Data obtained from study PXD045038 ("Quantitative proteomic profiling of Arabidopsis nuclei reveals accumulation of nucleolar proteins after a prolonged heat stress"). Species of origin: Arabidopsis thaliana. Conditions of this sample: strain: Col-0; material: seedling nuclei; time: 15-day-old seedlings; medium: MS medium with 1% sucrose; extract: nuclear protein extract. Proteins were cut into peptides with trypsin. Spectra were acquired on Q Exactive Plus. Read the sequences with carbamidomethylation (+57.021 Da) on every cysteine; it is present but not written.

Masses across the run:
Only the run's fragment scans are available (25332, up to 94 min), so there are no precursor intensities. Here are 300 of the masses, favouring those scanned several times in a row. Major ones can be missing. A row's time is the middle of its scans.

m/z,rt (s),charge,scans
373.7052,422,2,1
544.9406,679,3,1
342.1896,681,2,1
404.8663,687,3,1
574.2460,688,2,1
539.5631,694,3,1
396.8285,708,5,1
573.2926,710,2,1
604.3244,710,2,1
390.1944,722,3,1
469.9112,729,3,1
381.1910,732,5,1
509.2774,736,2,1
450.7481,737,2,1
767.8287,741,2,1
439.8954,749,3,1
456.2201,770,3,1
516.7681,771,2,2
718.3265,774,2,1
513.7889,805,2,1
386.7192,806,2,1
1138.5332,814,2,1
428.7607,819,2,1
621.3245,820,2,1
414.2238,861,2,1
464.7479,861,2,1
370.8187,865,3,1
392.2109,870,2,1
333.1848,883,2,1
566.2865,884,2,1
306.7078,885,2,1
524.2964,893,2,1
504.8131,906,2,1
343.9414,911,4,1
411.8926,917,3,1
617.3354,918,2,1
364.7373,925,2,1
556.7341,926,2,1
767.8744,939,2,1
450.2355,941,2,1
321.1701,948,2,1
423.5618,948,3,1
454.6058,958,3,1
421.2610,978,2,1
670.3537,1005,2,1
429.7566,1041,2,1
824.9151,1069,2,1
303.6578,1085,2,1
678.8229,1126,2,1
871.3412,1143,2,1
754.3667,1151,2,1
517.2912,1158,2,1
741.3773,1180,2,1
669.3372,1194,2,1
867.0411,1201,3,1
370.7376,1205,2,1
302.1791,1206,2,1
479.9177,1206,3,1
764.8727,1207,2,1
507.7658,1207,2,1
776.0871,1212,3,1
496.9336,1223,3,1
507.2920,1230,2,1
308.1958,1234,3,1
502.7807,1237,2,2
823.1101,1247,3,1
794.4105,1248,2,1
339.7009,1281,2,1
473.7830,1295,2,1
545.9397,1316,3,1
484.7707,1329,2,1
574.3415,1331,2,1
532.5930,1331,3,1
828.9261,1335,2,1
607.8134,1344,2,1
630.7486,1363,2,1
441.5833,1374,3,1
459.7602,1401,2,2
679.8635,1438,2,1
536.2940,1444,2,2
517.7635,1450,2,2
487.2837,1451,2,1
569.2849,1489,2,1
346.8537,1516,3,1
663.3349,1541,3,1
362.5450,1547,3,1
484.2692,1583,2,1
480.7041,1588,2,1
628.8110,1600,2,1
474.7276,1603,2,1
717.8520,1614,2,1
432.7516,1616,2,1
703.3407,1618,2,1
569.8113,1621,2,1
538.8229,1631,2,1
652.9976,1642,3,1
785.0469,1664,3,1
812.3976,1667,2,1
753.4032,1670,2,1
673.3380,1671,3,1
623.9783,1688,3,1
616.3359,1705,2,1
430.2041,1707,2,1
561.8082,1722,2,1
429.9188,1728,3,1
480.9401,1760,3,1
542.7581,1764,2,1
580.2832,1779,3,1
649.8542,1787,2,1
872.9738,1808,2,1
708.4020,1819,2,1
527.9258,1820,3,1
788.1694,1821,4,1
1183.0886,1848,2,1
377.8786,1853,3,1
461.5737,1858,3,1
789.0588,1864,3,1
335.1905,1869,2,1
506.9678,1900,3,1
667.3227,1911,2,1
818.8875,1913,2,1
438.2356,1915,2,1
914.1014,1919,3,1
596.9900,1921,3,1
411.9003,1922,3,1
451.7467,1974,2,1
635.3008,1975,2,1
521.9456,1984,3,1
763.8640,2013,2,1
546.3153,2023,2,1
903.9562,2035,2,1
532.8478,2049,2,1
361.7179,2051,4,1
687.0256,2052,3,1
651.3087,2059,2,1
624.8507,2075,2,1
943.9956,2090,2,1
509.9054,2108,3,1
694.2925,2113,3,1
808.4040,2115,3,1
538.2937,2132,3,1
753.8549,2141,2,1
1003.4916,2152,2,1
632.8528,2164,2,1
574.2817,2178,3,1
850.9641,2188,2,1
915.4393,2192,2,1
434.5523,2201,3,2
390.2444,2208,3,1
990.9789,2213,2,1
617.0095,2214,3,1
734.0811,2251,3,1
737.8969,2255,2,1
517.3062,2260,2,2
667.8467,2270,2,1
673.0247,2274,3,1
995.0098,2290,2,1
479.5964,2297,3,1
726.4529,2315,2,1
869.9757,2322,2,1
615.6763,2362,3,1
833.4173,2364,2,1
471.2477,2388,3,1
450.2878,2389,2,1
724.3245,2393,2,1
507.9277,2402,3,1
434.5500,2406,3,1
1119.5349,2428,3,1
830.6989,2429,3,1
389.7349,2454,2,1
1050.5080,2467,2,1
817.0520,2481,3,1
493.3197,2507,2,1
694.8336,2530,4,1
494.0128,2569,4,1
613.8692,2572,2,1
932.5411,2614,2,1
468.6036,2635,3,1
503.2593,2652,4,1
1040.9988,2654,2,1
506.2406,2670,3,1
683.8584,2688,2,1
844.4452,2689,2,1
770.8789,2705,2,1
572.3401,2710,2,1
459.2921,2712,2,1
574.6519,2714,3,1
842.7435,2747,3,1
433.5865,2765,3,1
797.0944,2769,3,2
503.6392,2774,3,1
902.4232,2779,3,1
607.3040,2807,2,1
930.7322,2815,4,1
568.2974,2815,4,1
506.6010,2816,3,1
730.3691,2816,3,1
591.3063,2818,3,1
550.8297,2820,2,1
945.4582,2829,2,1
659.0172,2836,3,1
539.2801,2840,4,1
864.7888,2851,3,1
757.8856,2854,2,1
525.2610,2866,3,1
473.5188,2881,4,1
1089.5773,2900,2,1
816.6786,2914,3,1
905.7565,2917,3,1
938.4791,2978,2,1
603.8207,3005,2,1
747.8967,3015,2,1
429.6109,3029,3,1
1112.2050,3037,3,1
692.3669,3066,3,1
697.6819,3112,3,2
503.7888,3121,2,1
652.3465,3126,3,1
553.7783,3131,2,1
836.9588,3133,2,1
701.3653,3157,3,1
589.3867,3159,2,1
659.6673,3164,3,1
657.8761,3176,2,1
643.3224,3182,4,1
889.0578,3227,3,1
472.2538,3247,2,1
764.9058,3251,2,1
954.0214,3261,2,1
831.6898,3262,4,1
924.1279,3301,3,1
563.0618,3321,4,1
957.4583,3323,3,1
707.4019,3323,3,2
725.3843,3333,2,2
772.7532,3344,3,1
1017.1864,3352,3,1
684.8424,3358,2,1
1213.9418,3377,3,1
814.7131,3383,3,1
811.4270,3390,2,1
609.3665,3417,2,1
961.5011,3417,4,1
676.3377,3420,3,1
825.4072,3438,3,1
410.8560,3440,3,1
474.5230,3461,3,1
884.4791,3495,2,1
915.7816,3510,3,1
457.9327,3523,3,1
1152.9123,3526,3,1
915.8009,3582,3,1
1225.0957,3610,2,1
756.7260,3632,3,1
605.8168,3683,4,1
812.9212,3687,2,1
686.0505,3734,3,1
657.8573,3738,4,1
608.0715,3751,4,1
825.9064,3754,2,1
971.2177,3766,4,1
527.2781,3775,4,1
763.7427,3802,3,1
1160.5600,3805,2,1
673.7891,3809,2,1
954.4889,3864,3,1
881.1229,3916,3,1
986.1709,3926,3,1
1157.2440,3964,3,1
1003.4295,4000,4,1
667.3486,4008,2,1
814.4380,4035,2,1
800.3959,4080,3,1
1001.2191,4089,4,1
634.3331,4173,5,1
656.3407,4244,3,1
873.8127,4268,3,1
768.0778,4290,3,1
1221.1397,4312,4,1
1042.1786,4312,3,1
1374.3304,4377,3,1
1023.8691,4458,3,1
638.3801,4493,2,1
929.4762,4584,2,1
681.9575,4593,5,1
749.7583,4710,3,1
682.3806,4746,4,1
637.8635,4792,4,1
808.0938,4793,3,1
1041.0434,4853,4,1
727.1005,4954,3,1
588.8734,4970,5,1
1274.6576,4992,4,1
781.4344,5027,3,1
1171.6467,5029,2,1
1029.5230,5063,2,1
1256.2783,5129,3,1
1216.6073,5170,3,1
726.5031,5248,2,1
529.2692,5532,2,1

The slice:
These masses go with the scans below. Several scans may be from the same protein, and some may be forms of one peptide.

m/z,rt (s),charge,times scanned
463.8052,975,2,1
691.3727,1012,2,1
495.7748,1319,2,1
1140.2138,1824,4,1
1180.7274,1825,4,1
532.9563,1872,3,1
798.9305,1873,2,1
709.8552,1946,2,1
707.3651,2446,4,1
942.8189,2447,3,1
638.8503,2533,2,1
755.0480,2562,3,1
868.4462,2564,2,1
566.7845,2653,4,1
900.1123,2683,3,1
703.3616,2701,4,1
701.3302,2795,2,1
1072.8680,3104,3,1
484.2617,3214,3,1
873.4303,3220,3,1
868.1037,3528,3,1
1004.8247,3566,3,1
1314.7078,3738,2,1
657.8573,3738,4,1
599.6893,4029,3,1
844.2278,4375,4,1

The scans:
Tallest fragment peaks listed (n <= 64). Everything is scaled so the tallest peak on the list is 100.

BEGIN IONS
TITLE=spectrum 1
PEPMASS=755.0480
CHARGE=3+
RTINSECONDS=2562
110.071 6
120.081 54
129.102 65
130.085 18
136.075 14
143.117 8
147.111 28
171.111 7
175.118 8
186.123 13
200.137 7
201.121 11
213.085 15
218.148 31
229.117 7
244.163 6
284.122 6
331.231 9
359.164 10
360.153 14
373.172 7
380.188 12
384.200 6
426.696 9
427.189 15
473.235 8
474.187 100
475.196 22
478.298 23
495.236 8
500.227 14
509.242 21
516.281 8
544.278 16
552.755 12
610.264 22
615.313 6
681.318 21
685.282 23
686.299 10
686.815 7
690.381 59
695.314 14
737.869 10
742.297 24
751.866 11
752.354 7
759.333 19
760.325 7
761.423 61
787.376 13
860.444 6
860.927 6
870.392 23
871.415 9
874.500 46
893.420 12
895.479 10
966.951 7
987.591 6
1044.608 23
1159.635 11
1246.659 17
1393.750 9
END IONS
Explained peaks: immonium F at 120.081; y1-18 at 129.102; y1-17 at 130.085; GL-28 internal at 143.117; y1 at 147.111; GL internal at 171.111; GK internal at 186.123; y2-18 at 200.137; y2-17 at 201.121; DP internal at 213.085; y2 at 218.148; APD internal at 284.122; y3 at 331.231; b3 at 359.164; PDF internal at 360.153; SDGL internal at 373.172; b8-18^2+ at 426.696; b8-17^2+ at 427.189; PDFL internal at 473.235; b4 at 474.187; y4 at 478.298; b9-18^2+ at 500.227; b9^2+ at 509.242; b10^2+ at 552.755; b11^2+ at 610.264; y12-17^2+ at 615.313; b6 at 685.282; b13-17^2+ at 686.815; y6 at 690.381; b13^2+ at 695.314; b7 at 742.297; b14^2+ at 751.866; y7 at 761.423; b15^2+ at 787.376; b8 at 870.392; y8 at 874.500; b17^2+ at 893.420; y17^2+ at 895.479; b18^2+ at 966.951; y9 at 987.591; y10 at 1044.608; y11 at 1159.635; y12 at 1246.659; y13 at 1393.750
Rank 1: SRDDPNGKFSDGLIAPDFLAK (high, 99%)
From: Inactive GDSL esterase/lipase-like protein 23 (GLL23, Q8W4H8)

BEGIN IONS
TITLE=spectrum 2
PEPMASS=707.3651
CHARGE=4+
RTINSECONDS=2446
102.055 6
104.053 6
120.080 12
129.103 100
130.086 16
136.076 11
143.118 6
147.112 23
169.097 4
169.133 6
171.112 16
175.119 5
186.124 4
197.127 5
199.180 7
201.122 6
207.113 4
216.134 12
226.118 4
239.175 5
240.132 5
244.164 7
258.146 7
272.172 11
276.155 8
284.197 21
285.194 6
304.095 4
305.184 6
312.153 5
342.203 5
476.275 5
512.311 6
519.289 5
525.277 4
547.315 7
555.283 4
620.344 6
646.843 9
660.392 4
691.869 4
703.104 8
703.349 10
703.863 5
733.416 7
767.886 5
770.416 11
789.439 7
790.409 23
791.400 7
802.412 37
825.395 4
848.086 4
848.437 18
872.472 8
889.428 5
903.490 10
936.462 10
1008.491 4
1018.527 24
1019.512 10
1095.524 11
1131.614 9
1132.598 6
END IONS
Explained peaks: immonium E at 102.055; immonium M at 104.053; immonium F at 120.080; y1-18 at 129.103; y1-17 at 130.086; y1 at 147.112; b2-17 at 169.097; PV-28 internal at 169.133; b2 at 186.124; PV internal at 197.127; SL internal at 201.122; SK internal at 216.134; y2-18 at 258.146; y2 at 276.155; b3 at 285.194; PVD internal at 312.153; y4 at 476.275; b5 at 519.289; y9^2+ at 525.277; y5 at 547.315; b6 at 620.344; y11^2+ at 646.843; y6 at 660.392; p-17^4+ at 703.104; p-17^4+ 13C at 703.349; b7 at 733.416; b14^2+ at 767.886; y14-64^2+ at 770.416; y7 at 789.439; y14^2+ at 802.412; b15^2+ at 825.395; y22^3+ at 848.086; b8 at 848.437; y8-64 at 872.472; b16^2+ at 889.428; y8 at 936.462; b9 at 1008.491; b18^2+ at 1019.512; b10 at 1095.524
Rank 1: KGVSFTIDCSKPVDDKIM[Oxidation]EIASLEK (high, 99%)
From: Large ribosomal subunit protein eL22y (RPL22C, Q9FE58) (or a close relative)
Likely co-fragmented peptide: VALLDLGNNSISAK [z=2] - b2 at 171.112; b3 at 284.197; y3 at 305.184; b5 at 512.311; y8 at 790.409; y9 at 903.490

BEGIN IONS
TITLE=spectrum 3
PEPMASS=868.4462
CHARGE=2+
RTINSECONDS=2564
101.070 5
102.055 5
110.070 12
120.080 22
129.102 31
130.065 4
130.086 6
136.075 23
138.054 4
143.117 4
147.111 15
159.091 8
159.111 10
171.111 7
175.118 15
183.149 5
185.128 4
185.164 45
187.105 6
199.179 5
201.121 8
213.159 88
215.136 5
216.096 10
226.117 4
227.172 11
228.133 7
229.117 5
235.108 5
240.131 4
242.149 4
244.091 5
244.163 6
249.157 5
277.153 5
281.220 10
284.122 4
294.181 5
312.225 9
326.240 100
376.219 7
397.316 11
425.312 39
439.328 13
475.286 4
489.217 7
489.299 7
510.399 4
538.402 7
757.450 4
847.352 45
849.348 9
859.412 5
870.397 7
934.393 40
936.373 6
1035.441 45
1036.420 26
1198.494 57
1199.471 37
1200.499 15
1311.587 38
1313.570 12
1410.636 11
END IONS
Explained peaks: immonium Y at 136.075; y1 at 175.118; a2 at 185.164; b2 at 213.159; LY-28 internal at 249.157; LY internal at 277.153; b3 at 326.240; VLY internal at 376.219; a4 at 397.316; b4 at 425.312; ILVL internal at 439.328; y4 at 489.217; a5 at 510.399; b5 at 538.402; y7 at 847.352; y8 at 934.393; y9 at 1035.441; y10 at 1198.494; y11 at 1311.587; y12 at 1410.636
Rank 1: VILVLYTSPTCGPCR (high, 99%)
From: NADPH-dependent thioredoxin reductase 3 (NTRC, O22229)

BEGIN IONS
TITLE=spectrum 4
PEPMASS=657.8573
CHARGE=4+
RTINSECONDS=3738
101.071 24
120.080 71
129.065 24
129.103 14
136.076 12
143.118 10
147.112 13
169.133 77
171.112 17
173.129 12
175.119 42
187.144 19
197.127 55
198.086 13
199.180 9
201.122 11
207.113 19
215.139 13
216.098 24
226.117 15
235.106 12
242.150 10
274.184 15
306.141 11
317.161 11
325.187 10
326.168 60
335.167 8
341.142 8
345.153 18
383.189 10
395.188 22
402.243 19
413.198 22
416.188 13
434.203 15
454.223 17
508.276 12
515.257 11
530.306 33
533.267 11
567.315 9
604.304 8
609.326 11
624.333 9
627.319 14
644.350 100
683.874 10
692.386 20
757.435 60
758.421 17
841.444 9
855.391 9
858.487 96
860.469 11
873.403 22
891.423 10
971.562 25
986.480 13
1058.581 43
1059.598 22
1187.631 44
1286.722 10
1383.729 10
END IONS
Explained peaks: a2 at 101.071; immonium F at 120.080; b2 at 129.065; AV-28 internal at 143.118; PV-28 internal at 169.133; AV internal at 171.112; SL-28 internal at 173.129; y1 at 175.119; TL-28 internal at 187.144; PV internal at 197.127; b3-18 at 198.086; SL internal at 201.122; SF-28 internal at 207.113; TL internal at 215.139; b3 at 216.098; GAP internal at 226.117; SF internal at 235.106; AVA internal at 242.150; y2 at 274.184; GAPV internal at 325.187; PVE internal at 326.168; b4-18 at 345.153; y3 at 402.243; b5-18 at 416.188; b5 at 434.203; b6-18 at 515.257; y4 at 530.306; b6 at 533.267; b7 at 604.304; y5-17 at 627.319; y5 at 644.350; y12-17^2+ at 683.874; y12^2+ at 692.386; y6 at 757.435; y7-17 at 841.444; y7 at 858.487; b10-18 at 873.403; b10 at 891.423; y8 at 971.562; b11-18 at 986.480; y9 at 1058.581; y10 at 1187.631; y11 at 1286.722
Rank 1: GASFAVADATLLGAPVESLTLNQQVR (high, 99%)
From: Inactive GDSL esterase/lipase-like protein 23 (GLL23, Q8W4H8)

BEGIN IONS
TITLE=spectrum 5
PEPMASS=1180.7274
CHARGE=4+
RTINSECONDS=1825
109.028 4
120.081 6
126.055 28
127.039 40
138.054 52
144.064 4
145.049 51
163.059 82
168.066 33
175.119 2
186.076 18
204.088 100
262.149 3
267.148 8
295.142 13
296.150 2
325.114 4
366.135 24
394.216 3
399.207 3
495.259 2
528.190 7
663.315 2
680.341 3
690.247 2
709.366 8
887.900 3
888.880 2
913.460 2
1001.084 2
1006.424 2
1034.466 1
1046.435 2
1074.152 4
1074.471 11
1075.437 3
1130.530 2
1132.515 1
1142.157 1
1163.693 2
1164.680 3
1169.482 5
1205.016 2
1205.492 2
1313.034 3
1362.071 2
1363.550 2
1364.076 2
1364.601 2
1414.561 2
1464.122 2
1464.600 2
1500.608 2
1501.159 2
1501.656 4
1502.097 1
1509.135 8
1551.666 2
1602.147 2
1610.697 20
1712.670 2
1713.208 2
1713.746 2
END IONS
Explained peaks: immonium F at 120.081; HexNAc fragment at 138.054; HexNAc fragment at 144.064; HexNAc-2H2O at 168.066; y1 at 175.119; HexNAc-H2O at 186.076; HexNAc at 204.088; y2 at 262.149; a2 at 267.148; b2 at 295.142; HexHexNAc at 366.135; b3 at 394.216; y3 at 399.207; b4 at 495.259; Hex2HexNAc at 528.190; b6-17 at 663.315; b6 at 680.341; y6 at 709.366; y16^2+ at 887.900; y8 at 913.460; Y0^3+ at 1006.424; y10 at 1130.530; y21^2+ at 1169.482; y22^2+ at 1205.016; y25^2+ at 1362.071; y12 at 1364.601; Y0^2+ at 1509.135; Y1^2+ at 1610.697
Rank 1: FFVTN[Glycan:HexNAc2Hex8]ASCCGVGTHDAYGCGFPNVHSR (fairly high, 90%)
From: Inactive GDSL esterase/lipase-like protein 23 (GLL23, Q8W4H8)

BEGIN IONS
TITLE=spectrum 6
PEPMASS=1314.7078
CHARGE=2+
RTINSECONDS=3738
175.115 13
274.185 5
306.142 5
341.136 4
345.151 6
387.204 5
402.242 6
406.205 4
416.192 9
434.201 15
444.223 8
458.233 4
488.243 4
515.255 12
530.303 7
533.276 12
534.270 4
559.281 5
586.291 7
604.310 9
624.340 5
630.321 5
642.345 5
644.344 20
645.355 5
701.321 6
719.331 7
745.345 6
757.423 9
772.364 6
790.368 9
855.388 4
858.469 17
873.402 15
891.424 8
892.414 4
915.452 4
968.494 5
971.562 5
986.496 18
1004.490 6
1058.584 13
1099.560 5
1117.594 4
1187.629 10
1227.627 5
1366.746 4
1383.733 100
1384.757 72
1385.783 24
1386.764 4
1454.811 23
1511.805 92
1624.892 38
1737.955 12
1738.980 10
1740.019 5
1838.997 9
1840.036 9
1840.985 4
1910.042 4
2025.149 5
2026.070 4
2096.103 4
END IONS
Same neutral mass as scan 4, at another charge and at about the same time. Shared peaks include that scan's y3, y4, y5, y6, y7, y8, y9 and y10.
Explained peaks: y1 at 175.115; y2 at 274.185; ASF internal at 306.142; b4-18 at 345.151; y3 at 402.242; a5 at 406.205; b5-18 at 416.192; b5 at 434.201; b6-18 at 515.255; y4 at 530.303; b6 at 533.276; b7-18 at 586.291; b7 at 604.310; y5 at 644.344; b8-18 at 701.321; b8 at 719.331; y6 at 757.423; b9-18 at 772.364; b9 at 790.368; y7 at 858.469; b10-18 at 873.402; b10 at 891.424; y8 at 971.562; b11-18 at 986.496; b11 at 1004.490; y9 at 1058.584; b12-18 at 1099.560; b12 at 1117.594; y10 at 1187.629; b14-18 at 1227.627; y12-17 at 1366.746; y12 at 1383.733; y13 at 1454.811; y14 at 1511.805; y15 at 1624.892; y16 at 1737.955; y17 at 1838.997; y18 at 1910.042; y20 at 2096.103
Rank 1: GASFAVADATLLGAPVESLTLNQQVR (high, 99%)
From: Inactive GDSL esterase/lipase-like protein 23 (GLL23, Q8W4H8)

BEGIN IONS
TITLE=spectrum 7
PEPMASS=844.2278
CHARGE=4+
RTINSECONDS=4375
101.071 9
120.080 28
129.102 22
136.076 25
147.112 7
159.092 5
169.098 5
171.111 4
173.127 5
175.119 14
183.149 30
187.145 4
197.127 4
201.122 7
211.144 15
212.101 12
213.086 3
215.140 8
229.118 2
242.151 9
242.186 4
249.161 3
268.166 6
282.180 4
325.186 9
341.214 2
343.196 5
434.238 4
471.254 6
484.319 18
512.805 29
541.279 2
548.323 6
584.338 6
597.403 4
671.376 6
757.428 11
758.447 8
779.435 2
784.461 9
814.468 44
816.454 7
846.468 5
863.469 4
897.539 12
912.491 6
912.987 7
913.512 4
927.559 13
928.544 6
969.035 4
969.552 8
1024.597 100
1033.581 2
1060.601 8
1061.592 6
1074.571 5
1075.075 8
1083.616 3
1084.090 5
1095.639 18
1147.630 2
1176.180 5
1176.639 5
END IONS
Explained peaks: immonium Q at 101.071; immonium F at 120.080; immonium Y at 136.076; AP internal at 169.098; LG internal at 171.111; IS-28 internal at 173.127; y1 at 175.119; PL-28 internal at 183.149; TL-28 internal at 187.145; TL-18 internal at 197.127; IS internal at 201.122; PL internal at 211.144; TL internal at 215.140; DI internal at 229.118; IQ internal at 242.151; b2 at 242.186; PLG internal at 268.166; LAP internal at 282.180; IQT-18 internal at 325.186; IQT internal at 343.196; ASKF internal at 434.238; b4 at 471.254; y4 at 484.319; y9^2+ at 512.805; PLGCL internal at 541.279; y10^2+ at 548.323; b5 at 584.338; y5 at 597.403; b6 at 671.376; y6 at 757.428; b7 at 784.461; y7 at 814.468; b23^3+ at 816.454; b8 at 897.539; b17^2+ at 912.491; b17^2+ 13C at 912.987; y8 at 927.559; b18^2+ at 969.035; y9 at 1024.597; y19-17^2+ at 1033.581; b9 at 1060.601; b20-18^2+ at 1074.571; b20-17^2+ at 1075.075; y10 at 1095.639; b10 at 1147.630
Rank 1: LKNDISLLYSSGASKFVIQTLAPLGCLPIVR (high, 99%)
From: Inactive GDSL esterase/lipase-like protein 23 (GLL23, Q8W4H8)

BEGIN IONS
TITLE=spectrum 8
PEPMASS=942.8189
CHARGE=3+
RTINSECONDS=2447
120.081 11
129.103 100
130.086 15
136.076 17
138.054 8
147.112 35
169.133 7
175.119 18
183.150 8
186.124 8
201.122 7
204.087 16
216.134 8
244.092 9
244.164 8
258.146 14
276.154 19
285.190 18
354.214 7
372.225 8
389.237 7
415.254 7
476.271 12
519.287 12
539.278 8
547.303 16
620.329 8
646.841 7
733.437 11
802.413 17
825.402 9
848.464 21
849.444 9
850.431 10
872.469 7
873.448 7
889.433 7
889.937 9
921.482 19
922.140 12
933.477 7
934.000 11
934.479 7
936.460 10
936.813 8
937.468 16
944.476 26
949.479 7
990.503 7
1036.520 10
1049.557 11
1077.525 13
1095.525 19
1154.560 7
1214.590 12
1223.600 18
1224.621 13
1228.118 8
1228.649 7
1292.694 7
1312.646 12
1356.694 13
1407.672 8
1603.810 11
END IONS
Same neutral mass as scan 2, in a different charge state and at about the same time. The peaks in common include scan 2's b16^2+, y1, y2, y4, y5, y8, y11^2+ and y14^2+.
Explained peaks: immonium F at 120.081; y1-18 at 129.103; y1-17 at 130.086; y1 at 147.112; b2 at 186.124; SL internal at 201.122; SK internal at 216.134; y2-18 at 258.146; y2 at 276.154; b3 at 285.190; b4-18 at 354.214; b4 at 372.225; y3 at 389.237; y4 at 476.271; b5 at 519.287; y5 at 547.303; b6 at 620.329; y11^2+ at 646.841; b7 at 733.437; y14^2+ at 802.413; b15^2+ at 825.402; b8 at 848.464; y8-64 at 872.469; b16^2+ at 889.433; b16^2+ 13C at 889.937; p-64^3+ at 921.482; y8 at 936.460; p-18^3+ at 936.813; b17-17^2+ at 937.468; y9 at 1049.557; b10-18 at 1077.525; b10 at 1095.525; y20^2+ at 1154.560; b11 at 1223.600; y21^2+ at 1228.118; y11 at 1292.694; y23-17^2+ at 1312.646; y14 at 1603.810
Rank 1: KGVSFTIDCSKPVDDKIM[Oxidation]EIASLEK (high, 99%)
From: Large ribosomal subunit protein eL22y (RPL22C, Q9FE58) (or a close relative)

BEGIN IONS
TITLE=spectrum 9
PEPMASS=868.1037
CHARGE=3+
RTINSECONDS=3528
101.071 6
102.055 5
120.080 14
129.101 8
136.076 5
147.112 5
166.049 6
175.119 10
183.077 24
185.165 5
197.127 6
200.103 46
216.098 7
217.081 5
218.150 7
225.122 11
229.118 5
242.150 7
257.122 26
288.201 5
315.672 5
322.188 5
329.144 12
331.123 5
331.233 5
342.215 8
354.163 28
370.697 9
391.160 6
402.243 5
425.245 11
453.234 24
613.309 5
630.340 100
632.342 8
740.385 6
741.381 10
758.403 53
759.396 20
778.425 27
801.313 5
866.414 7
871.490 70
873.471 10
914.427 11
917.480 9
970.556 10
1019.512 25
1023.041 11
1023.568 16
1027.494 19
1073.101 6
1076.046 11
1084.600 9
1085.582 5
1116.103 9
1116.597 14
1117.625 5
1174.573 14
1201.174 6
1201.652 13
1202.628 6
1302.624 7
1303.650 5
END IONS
Explained peaks: immonium Q at 101.071; immonium E at 102.055; immonium F at 120.080; y1 at 175.119; b2-17 at 183.077; b2 at 200.103; TN internal at 216.098; DT internal at 217.081; IQ internal at 242.150; y2 at 288.201; y5^2+ at 315.672; b3 at 329.144; DTN internal at 331.123; FGAD internal at 391.160; y3 at 402.243; y5-17 at 613.309; y5 at 630.340; y6-17 at 741.381; y6 at 758.403; b16^2+ at 866.414; y7 at 871.490; b8 at 914.427; y8 at 970.556; b9 at 1027.494; y9 at 1084.600; b10 at 1174.573; b12 at 1302.624
Rank 1: AQEMFGHLLFGADTNVIQPMNIR (high, 99%)
From: Inactive GDSL esterase/lipase-like protein 23 (GLL23, Q8W4H8)

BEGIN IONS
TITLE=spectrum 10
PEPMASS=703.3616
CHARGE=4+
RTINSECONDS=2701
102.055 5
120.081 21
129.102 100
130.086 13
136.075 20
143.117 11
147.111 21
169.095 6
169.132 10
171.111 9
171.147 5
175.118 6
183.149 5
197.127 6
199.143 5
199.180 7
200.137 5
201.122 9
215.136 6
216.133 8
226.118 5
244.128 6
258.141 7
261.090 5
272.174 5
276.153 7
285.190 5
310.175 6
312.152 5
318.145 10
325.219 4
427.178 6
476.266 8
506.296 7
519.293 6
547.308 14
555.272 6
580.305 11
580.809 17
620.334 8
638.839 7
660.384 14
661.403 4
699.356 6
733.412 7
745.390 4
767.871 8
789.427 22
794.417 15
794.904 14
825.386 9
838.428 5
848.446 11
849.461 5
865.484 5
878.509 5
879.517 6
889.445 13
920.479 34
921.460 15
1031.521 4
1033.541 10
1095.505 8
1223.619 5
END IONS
Against scan 2, this peptide measures about 16.01 Da lighter. The peaks in common include that scan's b15^2+, b16^2+, y1, y2, y4, y5, y6 and y7. Shifted by that mass, divided by the ion's charge: that scan's y11^2+ to 638.839, y14^2+ to 794.417.
Explained peaks: immonium E at 102.055; immonium F at 120.081; y1-18 at 129.102; y1-17 at 130.086; y1 at 147.111; b2-17 at 169.095; PV-28 internal at 169.132; PV internal at 197.127; SL internal at 201.122; TI internal at 215.136; SK internal at 216.133; DK internal at 244.128; y2-18 at 258.141; ME internal at 261.090; y2 at 276.153; b3 at 285.190; PVD internal at 312.152; KPV internal at 325.219; PVDD internal at 427.178; y4 at 476.266; b5 at 519.293; y5 at 547.308; PVDDK internal at 555.272; b6 at 620.334; y11^2+ at 638.839; y6 at 660.384; b7 at 733.412; b14^2+ at 767.871; y7 at 789.427; y14^2+ at 794.417; b15^2+ at 825.386; b8 at 848.446; y15-18^2+ at 849.461; b16^2+ at 889.445; y8 at 920.479; y9 at 1033.541; b10 at 1095.505; b11 at 1223.619
Rank 1: KGVSFTIDCSKPVDDKIMEIASLEK (high, 99%)
From: Large ribosomal subunit protein eL22y (RPL22C, Q9FE58) (or a close relative)

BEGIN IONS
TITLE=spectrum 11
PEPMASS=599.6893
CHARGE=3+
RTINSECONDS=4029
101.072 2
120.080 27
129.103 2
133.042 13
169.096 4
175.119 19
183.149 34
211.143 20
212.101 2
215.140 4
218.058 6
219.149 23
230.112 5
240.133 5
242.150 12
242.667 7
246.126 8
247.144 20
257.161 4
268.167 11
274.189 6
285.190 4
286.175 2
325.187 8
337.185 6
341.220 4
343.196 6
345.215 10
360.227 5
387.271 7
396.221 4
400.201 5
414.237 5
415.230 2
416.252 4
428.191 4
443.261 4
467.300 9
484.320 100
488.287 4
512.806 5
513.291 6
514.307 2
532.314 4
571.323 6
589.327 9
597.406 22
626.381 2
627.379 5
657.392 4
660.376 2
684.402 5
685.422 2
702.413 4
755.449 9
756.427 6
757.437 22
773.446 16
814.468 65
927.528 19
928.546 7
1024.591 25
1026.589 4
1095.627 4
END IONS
Against scan 7, the neutral mass is about 1576.84 Da lighter. Recurring here: scan 7's y1, y4, y5, y6, y7, y9, y9^2+ and y10.
Explained peaks: immonium Q at 101.072; immonium F at 120.080; immonium C(cam) at 133.042; AP internal at 169.096; y1 at 175.119; PL-28 internal at 183.149; PL internal at 211.143; QT-18 internal at 212.101; TL internal at 215.140; GC internal at 218.058; a2 at 219.149; QT internal at 230.112; IQ internal at 242.150; y4^2+ at 242.667; b2 at 247.144; y2-17 at 257.161; y2 at 274.189; TLA internal at 286.175; IQT-18 internal at 325.187; IQT internal at 343.196; b3 at 360.227; y3 at 387.271; PLGC internal at 428.191; y4-17 at 467.300; y4 at 484.320; b4 at 488.287; y9^2+ at 512.806; b5-18 at 571.323; b5 at 589.327; y5 at 597.406; b6-18 at 684.402; b6 at 702.413; b7-18 at 755.449; b7-17 at 756.427; y6 at 757.437; b7 at 773.446; y7 at 814.468; y8 at 927.528; y9 at 1024.591; y10 at 1095.627
Rank 1: FVIQTLAPLGCLPIVR (high, 99%)
From: Inactive GDSL esterase/lipase-like protein 23 (GLL23, Q8W4H8) (or a close relative)

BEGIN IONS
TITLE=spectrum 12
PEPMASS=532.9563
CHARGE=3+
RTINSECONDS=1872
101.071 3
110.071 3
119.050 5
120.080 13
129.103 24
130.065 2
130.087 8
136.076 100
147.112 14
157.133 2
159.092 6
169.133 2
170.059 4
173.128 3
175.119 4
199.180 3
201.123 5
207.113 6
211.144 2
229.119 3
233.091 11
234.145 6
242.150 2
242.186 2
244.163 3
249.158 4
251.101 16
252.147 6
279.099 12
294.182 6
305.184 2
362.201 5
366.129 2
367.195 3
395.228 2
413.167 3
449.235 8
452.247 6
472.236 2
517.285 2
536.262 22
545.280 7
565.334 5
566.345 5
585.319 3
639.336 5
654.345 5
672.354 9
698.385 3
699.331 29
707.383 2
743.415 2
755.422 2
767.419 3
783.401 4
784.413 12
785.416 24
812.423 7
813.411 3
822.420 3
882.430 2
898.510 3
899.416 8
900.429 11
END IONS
Explained peaks: y1-18 at 129.103; y1-17 at 130.087; immonium Y at 136.076; y1 at 147.112; IS-28 internal at 173.128; IS internal at 201.123; DI internal at 229.119; YS-18 internal at 233.091; y2 at 234.145; b2 at 242.186; YS internal at 251.101; y3 at 305.184; y4 at 362.201; y5 at 449.235; b4 at 472.236; y6 at 536.262; b5 at 585.319; b6-18 at 654.345; b6 at 672.354; y7 at 699.331; b7-18 at 767.419; y8 at 812.423; b8 at 898.510
Rank 1: LKN[Deamidated]DISLLYSSGASK (fairly high, 95%)
From: Inactive GDSL esterase/lipase-like protein 23 (GLL23, Q8W4H8)

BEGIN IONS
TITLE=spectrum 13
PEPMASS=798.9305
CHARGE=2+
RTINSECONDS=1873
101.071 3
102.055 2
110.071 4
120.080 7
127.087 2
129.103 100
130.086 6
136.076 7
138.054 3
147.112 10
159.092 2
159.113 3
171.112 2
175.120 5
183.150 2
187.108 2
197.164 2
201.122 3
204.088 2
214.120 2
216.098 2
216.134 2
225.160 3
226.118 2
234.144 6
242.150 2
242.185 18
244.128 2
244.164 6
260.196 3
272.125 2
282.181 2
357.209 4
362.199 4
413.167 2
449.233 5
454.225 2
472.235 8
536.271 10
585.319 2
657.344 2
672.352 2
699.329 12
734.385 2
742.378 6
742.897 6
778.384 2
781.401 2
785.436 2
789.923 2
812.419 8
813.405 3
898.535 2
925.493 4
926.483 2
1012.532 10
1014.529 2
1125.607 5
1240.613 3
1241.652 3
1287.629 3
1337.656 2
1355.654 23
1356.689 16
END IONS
The same neutral mass as scan 12, in a different charge state and at about the same time. Shared peaks include that scan's b6, y1, y2, y4, y5, y6, y7 and y8.
Explained peaks: y1-18 at 129.103; y1-17 at 130.086; immonium Y at 136.076; y1 at 147.112; IS internal at 201.122; SGA internal at 216.098; y2-18 at 216.134; b2-17 at 225.160; y2 at 234.144; b2 at 242.185; KN[Deamidated] internal at 244.128; b3 at 357.209; y4 at 362.199; y5 at 449.233; b4-18 at 454.225; b4 at 472.235; y6 at 536.271; b5 at 585.319; b6 at 672.352; y7 at 699.329; y14^2+ at 742.378; b7 at 785.436; p-18^2+ at 789.923; y8 at 812.419; b8 at 898.535; y9 at 925.493; y10 at 1012.532; y11 at 1125.607; y12 at 1240.613; y13-18 at 1337.656; y13 at 1355.654
Rank 1: LKN[Deamidated]DISLLYSSGASK (high, 99%)
From: Inactive GDSL esterase/lipase-like protein 23 (GLL23, Q8W4H8)

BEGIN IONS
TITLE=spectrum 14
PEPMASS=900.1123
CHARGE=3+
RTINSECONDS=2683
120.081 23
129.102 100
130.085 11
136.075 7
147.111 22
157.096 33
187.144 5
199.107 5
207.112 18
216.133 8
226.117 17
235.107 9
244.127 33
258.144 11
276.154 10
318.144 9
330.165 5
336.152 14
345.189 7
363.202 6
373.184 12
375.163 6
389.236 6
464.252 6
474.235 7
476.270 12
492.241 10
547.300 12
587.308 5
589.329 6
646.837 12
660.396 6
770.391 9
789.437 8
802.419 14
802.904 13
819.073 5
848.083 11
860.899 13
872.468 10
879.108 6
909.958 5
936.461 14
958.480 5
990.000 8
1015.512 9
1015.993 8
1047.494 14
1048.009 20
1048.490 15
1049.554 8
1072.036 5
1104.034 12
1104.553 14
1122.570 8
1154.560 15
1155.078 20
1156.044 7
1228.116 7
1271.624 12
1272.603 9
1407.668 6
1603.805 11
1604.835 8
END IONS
Relative to scan 2, this peptide measures about 128.12 Da lighter. The peaks in common include scan 2's y2, y4, y6, y7, y8, y11^2+, y14^2+ and y22^3+.
Explained peaks: immonium F at 120.081; a2 at 129.102; y1-17 at 130.085; y1 at 147.111; b2 at 157.096; SF-28 internal at 207.112; a3 at 216.133; b3-18 at 226.117; SF internal at 235.107; b3 at 244.127; y2-18 at 258.144; y2 at 276.154; SFT-18 internal at 318.144; TID internal at 330.165; SFT internal at 336.152; b4-18 at 373.184; y3 at 389.236; b5-18 at 474.235; y4 at 476.270; b5 at 492.241; y5 at 547.300; b6-18 at 587.308; y10^2+ at 589.329; y11^2+ at 646.837; y6 at 660.396; y7 at 789.437; y14^2+ at 802.419; y21^3+ at 819.073; y22^3+ at 848.083; y8-64 at 872.468; y16^2+ at 909.958; y8 at 936.461; y17^2+ at 990.000; y18^2+ at 1047.494; y9 at 1049.554; y19^2+ at 1104.034; y20-64^2+ at 1122.570; y20^2+ at 1154.560; y21^2+ at 1228.116; y22^2+ at 1271.624; y12 at 1407.668; y14 at 1603.805
Rank 1: GVSFTIDCSKPVDDKIM[Oxidation]EIASLEK (high, 99%)
From: Large ribosomal subunit protein eL22y (RPL22C, Q9FE58) (or a close relative)

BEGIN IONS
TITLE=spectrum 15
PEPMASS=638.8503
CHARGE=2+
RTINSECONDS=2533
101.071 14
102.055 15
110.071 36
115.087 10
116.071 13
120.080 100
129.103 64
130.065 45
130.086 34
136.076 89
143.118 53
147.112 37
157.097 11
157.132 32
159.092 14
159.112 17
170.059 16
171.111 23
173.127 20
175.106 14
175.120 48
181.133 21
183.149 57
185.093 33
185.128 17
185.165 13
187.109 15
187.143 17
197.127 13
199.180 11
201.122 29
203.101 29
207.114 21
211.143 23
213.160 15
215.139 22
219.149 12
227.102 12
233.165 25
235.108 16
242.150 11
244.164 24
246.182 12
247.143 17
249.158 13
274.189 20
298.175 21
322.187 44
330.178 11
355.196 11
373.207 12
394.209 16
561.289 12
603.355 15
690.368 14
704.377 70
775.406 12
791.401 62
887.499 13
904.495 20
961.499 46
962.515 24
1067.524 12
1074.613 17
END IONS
Explained peaks: immonium F at 120.080; a2 at 175.106; y1 at 175.120; b2-18 at 185.093; b2 at 203.101; b3-18 at 298.175; y2 at 322.187; b4-18 at 355.196; b4 at 373.207; y6 at 704.377; y7 at 791.401; y8 at 904.495; y9 at 961.499; y10 at 1074.613
Rank 1: TTLGLSPGIDFR (high, 99%)
From: hypothetical protein (AT9943_LOCUS6444, A0A7G2EBJ2)

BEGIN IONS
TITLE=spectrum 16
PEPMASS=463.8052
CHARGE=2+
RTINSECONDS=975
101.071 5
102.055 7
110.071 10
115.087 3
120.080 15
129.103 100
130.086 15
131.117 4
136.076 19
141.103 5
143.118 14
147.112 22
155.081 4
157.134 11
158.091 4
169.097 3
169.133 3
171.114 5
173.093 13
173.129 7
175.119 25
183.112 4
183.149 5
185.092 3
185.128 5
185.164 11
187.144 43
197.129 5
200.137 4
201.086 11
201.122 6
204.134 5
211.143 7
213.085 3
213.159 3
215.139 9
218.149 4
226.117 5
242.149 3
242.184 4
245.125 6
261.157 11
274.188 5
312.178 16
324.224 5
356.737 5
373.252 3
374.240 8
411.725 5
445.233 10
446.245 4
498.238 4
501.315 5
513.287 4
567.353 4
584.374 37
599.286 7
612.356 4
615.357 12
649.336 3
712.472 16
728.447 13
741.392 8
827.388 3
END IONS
Explained peaks: y1-18 at 129.103; y1-17 at 130.086; y1 at 147.112; a2 at 187.144; b2-18 at 197.129; b2 at 215.139; y2 at 261.157; y6^2+ at 356.737; y3 at 374.240; y5-17 at 567.353; y5 at 584.374; y6 at 712.472
Rank 1: TLKPILNK (high, 99%)
From: NADPH-dependent thioredoxin reductase 3 (NTRC, O22229)

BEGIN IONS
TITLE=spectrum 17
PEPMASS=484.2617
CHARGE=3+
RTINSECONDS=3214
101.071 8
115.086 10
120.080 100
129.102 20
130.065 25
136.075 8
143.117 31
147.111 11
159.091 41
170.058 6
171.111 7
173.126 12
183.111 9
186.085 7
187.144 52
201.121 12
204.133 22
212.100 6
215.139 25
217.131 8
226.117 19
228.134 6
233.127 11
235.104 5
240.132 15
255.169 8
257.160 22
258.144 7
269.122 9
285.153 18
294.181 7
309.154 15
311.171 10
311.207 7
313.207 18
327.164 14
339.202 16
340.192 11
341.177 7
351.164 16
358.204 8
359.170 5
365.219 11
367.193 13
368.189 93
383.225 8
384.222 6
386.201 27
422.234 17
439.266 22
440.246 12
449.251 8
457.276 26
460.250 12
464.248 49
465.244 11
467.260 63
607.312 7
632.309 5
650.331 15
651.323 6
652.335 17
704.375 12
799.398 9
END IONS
Explained peaks: immonium Q at 101.071; immonium F at 120.080; y1-18 at 129.102; immonium Y at 136.075; y1 at 147.111; immonium W at 159.091; a2 at 187.144; y2 at 204.133; b2 at 215.139; PQT-18 internal at 309.154; PQT internal at 327.164; LPQ internal at 339.202; y3 at 367.193; LPQT internal at 440.246; y4 at 464.248; y5 at 650.331
Rank 1: TLLPQTFWPYGK (high, 99%)
From: Inactive GDSL esterase/lipase-like protein 23 (GLL23, Q8W4H8)

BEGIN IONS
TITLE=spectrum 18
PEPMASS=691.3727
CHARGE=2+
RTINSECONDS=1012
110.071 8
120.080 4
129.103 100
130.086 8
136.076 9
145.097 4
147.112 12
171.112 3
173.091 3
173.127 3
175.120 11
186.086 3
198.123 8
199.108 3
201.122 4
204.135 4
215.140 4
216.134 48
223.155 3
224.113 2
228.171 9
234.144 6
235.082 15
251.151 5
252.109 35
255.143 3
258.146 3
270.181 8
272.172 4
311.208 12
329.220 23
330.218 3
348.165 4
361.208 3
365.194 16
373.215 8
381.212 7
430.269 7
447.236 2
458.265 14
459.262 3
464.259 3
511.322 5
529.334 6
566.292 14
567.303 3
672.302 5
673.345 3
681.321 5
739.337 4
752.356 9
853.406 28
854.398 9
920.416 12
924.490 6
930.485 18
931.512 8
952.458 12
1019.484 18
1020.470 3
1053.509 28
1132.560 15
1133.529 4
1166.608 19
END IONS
Explained peaks: immonium F at 120.080; y1-18 at 129.103; y1-17 at 130.086; y1 at 147.112; b2-18 at 198.123; b2-17 at 199.108; b2 at 216.134; y2 at 234.144; b3-18 at 311.208; b3 at 329.220; y3 at 381.212; b4 at 430.269; b5-18 at 511.322; b5 at 529.334; y5 at 566.292; y6 at 681.321; y7 at 752.356; y8 at 853.406; y9 at 952.458; y10 at 1053.509; y11 at 1166.608
Rank 1: SKITVTADGQFSK (high, 99%)
From: Large ribosomal subunit protein eL22y (RPL22C, Q9FE58) (or a close relative)

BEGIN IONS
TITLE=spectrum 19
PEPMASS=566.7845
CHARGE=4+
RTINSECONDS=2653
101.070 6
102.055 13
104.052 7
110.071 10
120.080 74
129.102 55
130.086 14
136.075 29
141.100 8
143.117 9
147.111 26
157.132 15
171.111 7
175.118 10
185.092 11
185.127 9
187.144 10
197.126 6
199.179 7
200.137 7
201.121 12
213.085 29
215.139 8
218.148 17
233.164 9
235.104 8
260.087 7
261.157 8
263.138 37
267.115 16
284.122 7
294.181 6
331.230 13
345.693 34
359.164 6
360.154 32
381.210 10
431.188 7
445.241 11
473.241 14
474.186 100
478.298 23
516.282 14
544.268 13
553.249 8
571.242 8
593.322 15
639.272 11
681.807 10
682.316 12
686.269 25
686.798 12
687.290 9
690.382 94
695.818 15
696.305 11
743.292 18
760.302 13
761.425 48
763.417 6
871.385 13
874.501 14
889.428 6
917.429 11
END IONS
Against scan 1, this peptide measures about 0.99 Da heavier. Shared peaks include that scan's b4, y1, y2, y3, y4, y6, y7 and y8. Shifted by that mass, divided by the ion's charge: scan 1's b6 to 686.269, b7 to 743.292, b8 to 871.385, b10^2+ to 553.249, b13^2+ to 695.818.
Explained peaks: immonium F at 120.080; y1-18 at 129.102; y1-17 at 130.086; GL-28 internal at 143.117; y1 at 147.111; IA-28 internal at 157.132; GL internal at 171.111; DP-28 internal at 185.092; IA internal at 185.127; y2-18 at 200.137; y2-17 at 201.121; DP internal at 213.085; y2 at 218.148; FL-28 internal at 233.164; FS internal at 235.104; SDG internal at 260.087; FL internal at 261.157; APD internal at 284.122; y3 at 331.230; y6^2+ at 345.693; b3 at 359.164; PDF internal at 360.154; y7^2+ at 381.210; APDF internal at 431.188; b4 at 474.186; y4 at 478.298; b10^2+ at 553.249; b5 at 571.242; y5 at 593.322; b12^2+ at 639.272; b6 at 686.269; b13-18^2+ at 686.798; b13-17^2+ at 687.290; y6 at 690.382; b13^2+ at 695.818; b7 at 743.292; y7 at 761.425; b8 at 871.385; y8 at 874.501
Rank 1: SRDDPN[Deamidated]GKFSDGLIAPDFLAK (high, 98%)
From: Inactive GDSL esterase/lipase-like protein 23 (GLL23, Q8W4H8)

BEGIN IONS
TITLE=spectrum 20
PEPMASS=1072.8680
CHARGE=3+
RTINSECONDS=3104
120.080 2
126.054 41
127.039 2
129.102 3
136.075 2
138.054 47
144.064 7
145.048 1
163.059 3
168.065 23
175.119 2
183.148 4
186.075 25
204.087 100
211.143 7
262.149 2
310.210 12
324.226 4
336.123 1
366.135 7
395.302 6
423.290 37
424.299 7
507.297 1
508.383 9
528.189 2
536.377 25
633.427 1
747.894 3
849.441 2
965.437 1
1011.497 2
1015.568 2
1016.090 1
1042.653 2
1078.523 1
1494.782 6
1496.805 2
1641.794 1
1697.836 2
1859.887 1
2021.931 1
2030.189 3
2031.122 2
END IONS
Explained peaks: none
Rank 1: unknown

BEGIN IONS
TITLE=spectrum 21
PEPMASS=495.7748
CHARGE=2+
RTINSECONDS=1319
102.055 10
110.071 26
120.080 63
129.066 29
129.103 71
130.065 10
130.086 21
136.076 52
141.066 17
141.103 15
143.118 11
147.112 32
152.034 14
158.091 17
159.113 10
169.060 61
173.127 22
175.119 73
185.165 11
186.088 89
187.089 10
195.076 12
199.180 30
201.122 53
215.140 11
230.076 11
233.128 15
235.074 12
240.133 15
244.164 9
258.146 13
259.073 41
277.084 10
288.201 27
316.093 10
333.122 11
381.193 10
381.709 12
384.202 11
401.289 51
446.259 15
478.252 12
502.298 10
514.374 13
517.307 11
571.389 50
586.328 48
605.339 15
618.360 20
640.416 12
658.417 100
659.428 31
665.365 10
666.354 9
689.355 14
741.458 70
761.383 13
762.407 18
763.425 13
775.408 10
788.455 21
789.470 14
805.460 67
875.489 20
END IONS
Explained peaks: a2 at 158.091; b2-17 at 169.060; y1 at 175.119; b2 at 186.088; b2 13C at 187.089; y2 at 288.201; b3-17 at 316.093; b3 at 333.122; y3 at 401.289; y4 at 514.374; y5 at 571.389; y6-18 at 640.416; y6 at 658.417; y7-64 at 741.458; y7 at 805.460
Rank 1: GQM[Oxidation]SGILLR (high, 99%)
From: NADPH-dependent thioredoxin reductase 3 (NTRC, O22229)
Likely co-fragmented peptide: ISGLTAVATR [z=2] - b2 at 201.122; b3 at 258.146; y5 at 517.307; y6 at 618.360; y9 at 875.489

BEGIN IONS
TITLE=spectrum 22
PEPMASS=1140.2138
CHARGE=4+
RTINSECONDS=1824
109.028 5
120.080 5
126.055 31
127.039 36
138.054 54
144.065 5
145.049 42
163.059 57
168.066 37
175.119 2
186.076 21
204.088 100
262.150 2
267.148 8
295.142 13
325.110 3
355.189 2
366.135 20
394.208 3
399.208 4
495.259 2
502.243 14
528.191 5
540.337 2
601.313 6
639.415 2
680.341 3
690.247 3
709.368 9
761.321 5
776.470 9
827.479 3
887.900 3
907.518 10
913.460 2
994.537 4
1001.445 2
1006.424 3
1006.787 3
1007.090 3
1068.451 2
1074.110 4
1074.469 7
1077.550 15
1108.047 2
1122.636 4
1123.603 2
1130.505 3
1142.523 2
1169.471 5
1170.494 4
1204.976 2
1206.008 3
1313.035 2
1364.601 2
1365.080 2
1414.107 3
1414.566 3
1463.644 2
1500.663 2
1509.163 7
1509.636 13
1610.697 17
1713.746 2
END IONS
Explained peaks: immonium F at 120.080; HexNAc fragment at 138.054; HexNAc fragment at 144.065; HexNAc-2H2O at 168.066; y1 at 175.119; HexNAc-H2O at 186.076; HexNAc at 204.088; y2 at 262.150; a2 at 267.148; b2 at 295.142; y6^2+ at 355.189; HexHexNAc at 366.135; b3 at 394.208; y3 at 399.208; b4 at 495.259; Hex2HexNAc at 528.191; b6 at 680.341; y6 at 709.368; b14-17^2+ at 761.321; y16^2+ at 887.900; y8 at 913.460; Y0^3+ at 1006.424; Y1^3+ at 1074.110; y10 at 1130.505; y21^2+ at 1169.471; y22^2+ at 1204.976; y12 at 1364.601; Y0^2+ at 1509.163; Y1^2+ at 1610.697
Rank 1: FFVTN[Glycan:HexNAc2Hex7]ASCCGVGTHDAYGCGFPNVHSR (fairly high, 90%)
From: Inactive GDSL esterase/lipase-like protein 23 (GLL23, Q8W4H8)

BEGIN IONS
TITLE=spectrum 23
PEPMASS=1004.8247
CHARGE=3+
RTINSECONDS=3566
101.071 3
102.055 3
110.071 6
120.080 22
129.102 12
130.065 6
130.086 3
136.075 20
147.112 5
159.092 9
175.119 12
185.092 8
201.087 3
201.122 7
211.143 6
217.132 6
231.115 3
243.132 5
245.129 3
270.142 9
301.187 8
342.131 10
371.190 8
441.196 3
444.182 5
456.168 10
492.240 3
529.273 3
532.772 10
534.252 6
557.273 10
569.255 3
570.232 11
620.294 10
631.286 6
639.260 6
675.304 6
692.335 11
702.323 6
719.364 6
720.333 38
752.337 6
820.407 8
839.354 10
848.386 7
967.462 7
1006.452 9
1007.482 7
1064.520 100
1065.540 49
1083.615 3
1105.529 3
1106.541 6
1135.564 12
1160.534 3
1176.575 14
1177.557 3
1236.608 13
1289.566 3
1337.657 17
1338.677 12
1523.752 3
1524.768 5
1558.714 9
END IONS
Explained peaks: immonium Q at 101.071; immonium E at 102.055; immonium F at 120.080; immonium Y at 136.075; immonium W at 159.092; y1 at 175.119; AE internal at 201.087; SL internal at 201.122; EL internal at 243.132; TAP internal at 270.142; GAEL internal at 371.190; PEDV internal at 441.196; b4 at 444.182; y4 at 492.240; a5 at 529.273; y9^2+ at 532.772; b5 at 557.273; PEDVE internal at 570.232; y5 at 620.294; a6 at 692.335; b6-18 at 702.323; y6 at 719.364; b6 at 720.333; y7 at 820.407; y8 at 967.462; y9 at 1064.520; y10 at 1135.564; b10 at 1160.534; y11 at 1236.608; b11 at 1289.566; y12 at 1337.657; y14 at 1523.752; y14 13C at 1524.768; b14-18 at 1558.714
Rank 1: WGAELYPEDVESLSVTTAPFTVQTSER (high, 99%)
From: NADPH-dependent thioredoxin reductase 3 (NTRC, O22229)

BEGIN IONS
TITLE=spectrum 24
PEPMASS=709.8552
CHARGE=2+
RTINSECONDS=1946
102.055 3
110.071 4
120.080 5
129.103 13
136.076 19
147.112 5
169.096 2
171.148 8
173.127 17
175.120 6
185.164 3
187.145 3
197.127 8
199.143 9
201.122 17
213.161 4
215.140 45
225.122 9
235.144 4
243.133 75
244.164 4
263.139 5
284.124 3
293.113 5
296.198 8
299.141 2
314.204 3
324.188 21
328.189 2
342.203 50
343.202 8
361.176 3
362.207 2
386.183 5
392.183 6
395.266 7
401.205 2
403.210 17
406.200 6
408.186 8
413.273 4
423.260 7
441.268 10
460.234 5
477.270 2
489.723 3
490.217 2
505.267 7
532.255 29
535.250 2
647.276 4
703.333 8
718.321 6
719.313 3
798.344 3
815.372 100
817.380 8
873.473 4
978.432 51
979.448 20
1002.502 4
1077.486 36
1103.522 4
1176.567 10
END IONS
Explained peaks: a1 at 102.055; immonium Y at 136.076; PA internal at 169.096; VV-28 internal at 171.148; y1 at 175.120; LV-28 internal at 185.164; VV internal at 199.143; LV internal at 213.161; a2 at 215.140; b2-18 at 225.122; VY-28 internal at 235.144; b2 at 243.133; VY internal at 263.139; PAD internal at 284.124; a3 at 314.204; b3-18 at 324.188; b3 at 342.203; VVY internal at 362.207; y3-17 at 386.183; y3 at 403.210; y7^2+ at 408.186; a4 at 413.273; b4-18 at 423.260; b4 at 441.268; y8^2+ at 489.723; y4 at 532.255; y5 at 647.276; y6 at 718.321; y7-17 at 798.344; y7 at 815.372; y8 at 978.432; y9 at 1077.486; y10 at 1176.567
Rank 1: ELVVYPADEPMR (high, 99%)
From: Inactive GDSL esterase/lipase-like protein 23 (GLL23, Q8W4H8)

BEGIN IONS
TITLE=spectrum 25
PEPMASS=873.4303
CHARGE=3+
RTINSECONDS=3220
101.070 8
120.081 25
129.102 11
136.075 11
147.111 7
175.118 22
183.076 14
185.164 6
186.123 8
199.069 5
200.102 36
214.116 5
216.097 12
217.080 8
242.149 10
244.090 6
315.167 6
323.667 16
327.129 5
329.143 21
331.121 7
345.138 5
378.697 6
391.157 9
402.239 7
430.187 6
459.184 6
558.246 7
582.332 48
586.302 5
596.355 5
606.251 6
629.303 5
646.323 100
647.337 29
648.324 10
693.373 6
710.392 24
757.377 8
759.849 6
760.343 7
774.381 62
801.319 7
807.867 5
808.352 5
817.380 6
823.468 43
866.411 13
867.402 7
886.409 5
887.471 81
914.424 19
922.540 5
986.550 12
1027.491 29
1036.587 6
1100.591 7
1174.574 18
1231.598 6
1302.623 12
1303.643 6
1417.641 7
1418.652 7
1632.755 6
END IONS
Relative to scan 9, this peptide measures about 15.98 Da heavier. Shared peaks include that scan's b3, b8, b9, b10, b12, b16^2+, y1 and y3. Shifted by that mass, divided by the ion's charge: scan 9's y5 to 646.323, y5^2+ to 323.667, y6 to 774.381, y7 to 887.471, y8 to 986.550.
Explained peaks: immonium Q at 101.070; immonium F at 120.081; y1 at 175.118; b2-17 at 183.076; NV-28 internal at 186.123; DT-18 internal at 199.069; b2 at 200.102; NV internal at 214.116; TN internal at 216.097; DT internal at 217.080; IQ internal at 242.149; GAD internal at 244.090; TNV internal at 315.167; y5^2+ at 323.667; b3 at 329.143; DTN internal at 331.121; GADT internal at 345.138; FGAD internal at 391.157; y3 at 402.239; DTNV internal at 430.187; y5-64 at 582.332; y5-17 at 629.303; y5 at 646.323; y6-64 at 710.392; y6-17 at 757.377; b14^2+ at 759.849; b14^2+ 13C at 760.343; y6 at 774.381; b7 at 801.319; b15-18^2+ at 807.867; b15-17^2+ at 808.352; y7-64 at 823.468; b16^2+ at 866.411; y7 at 887.471; b8 at 914.424; y8-64 at 922.540; y8 at 986.550; b9 at 1027.491; y9-64 at 1036.587; y9 at 1100.591; b10 at 1174.574; b11 at 1231.598; b12 at 1302.623; b13 at 1417.641; b13 13C at 1418.652; b15 at 1632.755
Rank 1: AQEMFGHLLFGADTNVIQPM[Oxidation]NIR (high, 99%)
From: Inactive GDSL esterase/lipase-like protein 23 (GLL23, Q8W4H8)

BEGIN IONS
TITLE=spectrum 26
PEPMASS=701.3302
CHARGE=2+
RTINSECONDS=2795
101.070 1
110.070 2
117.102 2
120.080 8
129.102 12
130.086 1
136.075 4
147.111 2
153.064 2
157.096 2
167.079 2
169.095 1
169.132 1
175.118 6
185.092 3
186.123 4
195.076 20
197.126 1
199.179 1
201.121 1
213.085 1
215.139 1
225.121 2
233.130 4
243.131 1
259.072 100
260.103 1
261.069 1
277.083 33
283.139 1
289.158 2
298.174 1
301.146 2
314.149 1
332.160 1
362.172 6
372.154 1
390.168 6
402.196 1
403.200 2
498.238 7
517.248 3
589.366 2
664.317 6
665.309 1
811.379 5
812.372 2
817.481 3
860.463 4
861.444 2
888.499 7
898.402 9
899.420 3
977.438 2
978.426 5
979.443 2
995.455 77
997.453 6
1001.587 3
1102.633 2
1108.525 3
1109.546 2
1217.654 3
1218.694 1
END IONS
Explained peaks: none
Rank 1: not identified

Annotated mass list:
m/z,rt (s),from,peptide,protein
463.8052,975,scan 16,TLKPILNK,NTRC
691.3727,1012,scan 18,SKITVTADGQFSK,RPL22C (or a close relative)
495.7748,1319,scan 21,GQM[Oxidation]SGILLR,NTRC
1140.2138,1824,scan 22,FFVTN[Glycan:HexNAc2Hex7]ASCCGVGTHDAYGCGFPNVHSR,GLL23
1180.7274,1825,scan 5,FFVTN[Glycan:HexNAc2Hex8]ASCCGVGTHDAYGCGFPNVHSR,GLL23
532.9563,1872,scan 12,LKN[Deamidated]DISLLYSSGASK,GLL23
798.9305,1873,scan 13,LKN[Deamidated]DISLLYSSGASK,GLL23
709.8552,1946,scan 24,ELVVYPADEPMR,GLL23
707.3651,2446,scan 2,KGVSFTIDCSKPVDDKIM[Oxidation]EIASLEK,RPL22C (or a close relative)
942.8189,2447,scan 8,KGVSFTIDCSKPVDDKIM[Oxidation]EIASLEK,RPL22C (or a close relative)
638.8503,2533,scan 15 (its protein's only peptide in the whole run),TTLGLSPGIDFR,hypothetical protein (A0A7G2EBJ2) (rests on one peptide)
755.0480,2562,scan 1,SRDDPNGKFSDGLIAPDFLAK,GLL23
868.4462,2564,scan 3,VILVLYTSPTCGPCR,NTRC
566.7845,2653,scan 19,SRDDPN[Deamidated]GKFSDGLIAPDFLAK,GLL23
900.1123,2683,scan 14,GVSFTIDCSKPVDDKIM[Oxidation]EIASLEK,RPL22C (or a close relative)
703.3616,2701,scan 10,KGVSFTIDCSKPVDDKIMEIASLEK,RPL22C (or a close relative)
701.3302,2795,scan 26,unlabelled,-
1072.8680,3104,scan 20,unlabelled,-
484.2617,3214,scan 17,TLLPQTFWPYGK,GLL23
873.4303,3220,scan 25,AQEMFGHLLFGADTNVIQPM[Oxidation]NIR,GLL23
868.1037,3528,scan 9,AQEMFGHLLFGADTNVIQPMNIR,GLL23
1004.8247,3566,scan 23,WGAELYPEDVESLSVTTAPFTVQTSER,NTRC
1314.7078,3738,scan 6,GASFAVADATLLGAPVESLTLNQQVR,GLL23
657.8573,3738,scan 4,GASFAVADATLLGAPVESLTLNQQVR,GLL23
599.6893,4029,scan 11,FVIQTLAPLGCLPIVR,GLL23 (or a close relative)
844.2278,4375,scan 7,LKNDISLLYSSGASKFVIQTLAPLGCLPIVR,GLL23

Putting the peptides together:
- Scans 1, 4, 5, 6, 7, 9, 11, 12, 13, 17, 19, 22, 24 and 25: 9 peptides of Inactive GDSL esterase/lipase-like protein 23 (GLL23, Q8W4H8). These scans cover residues 56-88, 109-134, 189-219, 284-310 and 330-364 of its 386 residues. 1 of the peptides could also come from a close relative.
- Scans 2, 8, 10, 14 and 18: 3 peptides of Large ribosomal subunit protein eL22y (RPL22C, Q9FE58). These scans cover residues 14-38 and 64-76 of its 124 residues. Each could also come from a close relative.
- Scans 3, 16, 21 and 23: 4 peptides of NADPH-dependent thioredoxin reductase 3 (NTRC, O22229). These scans cover residues 157-183, 297-305 and 444-466 of its 529 residues.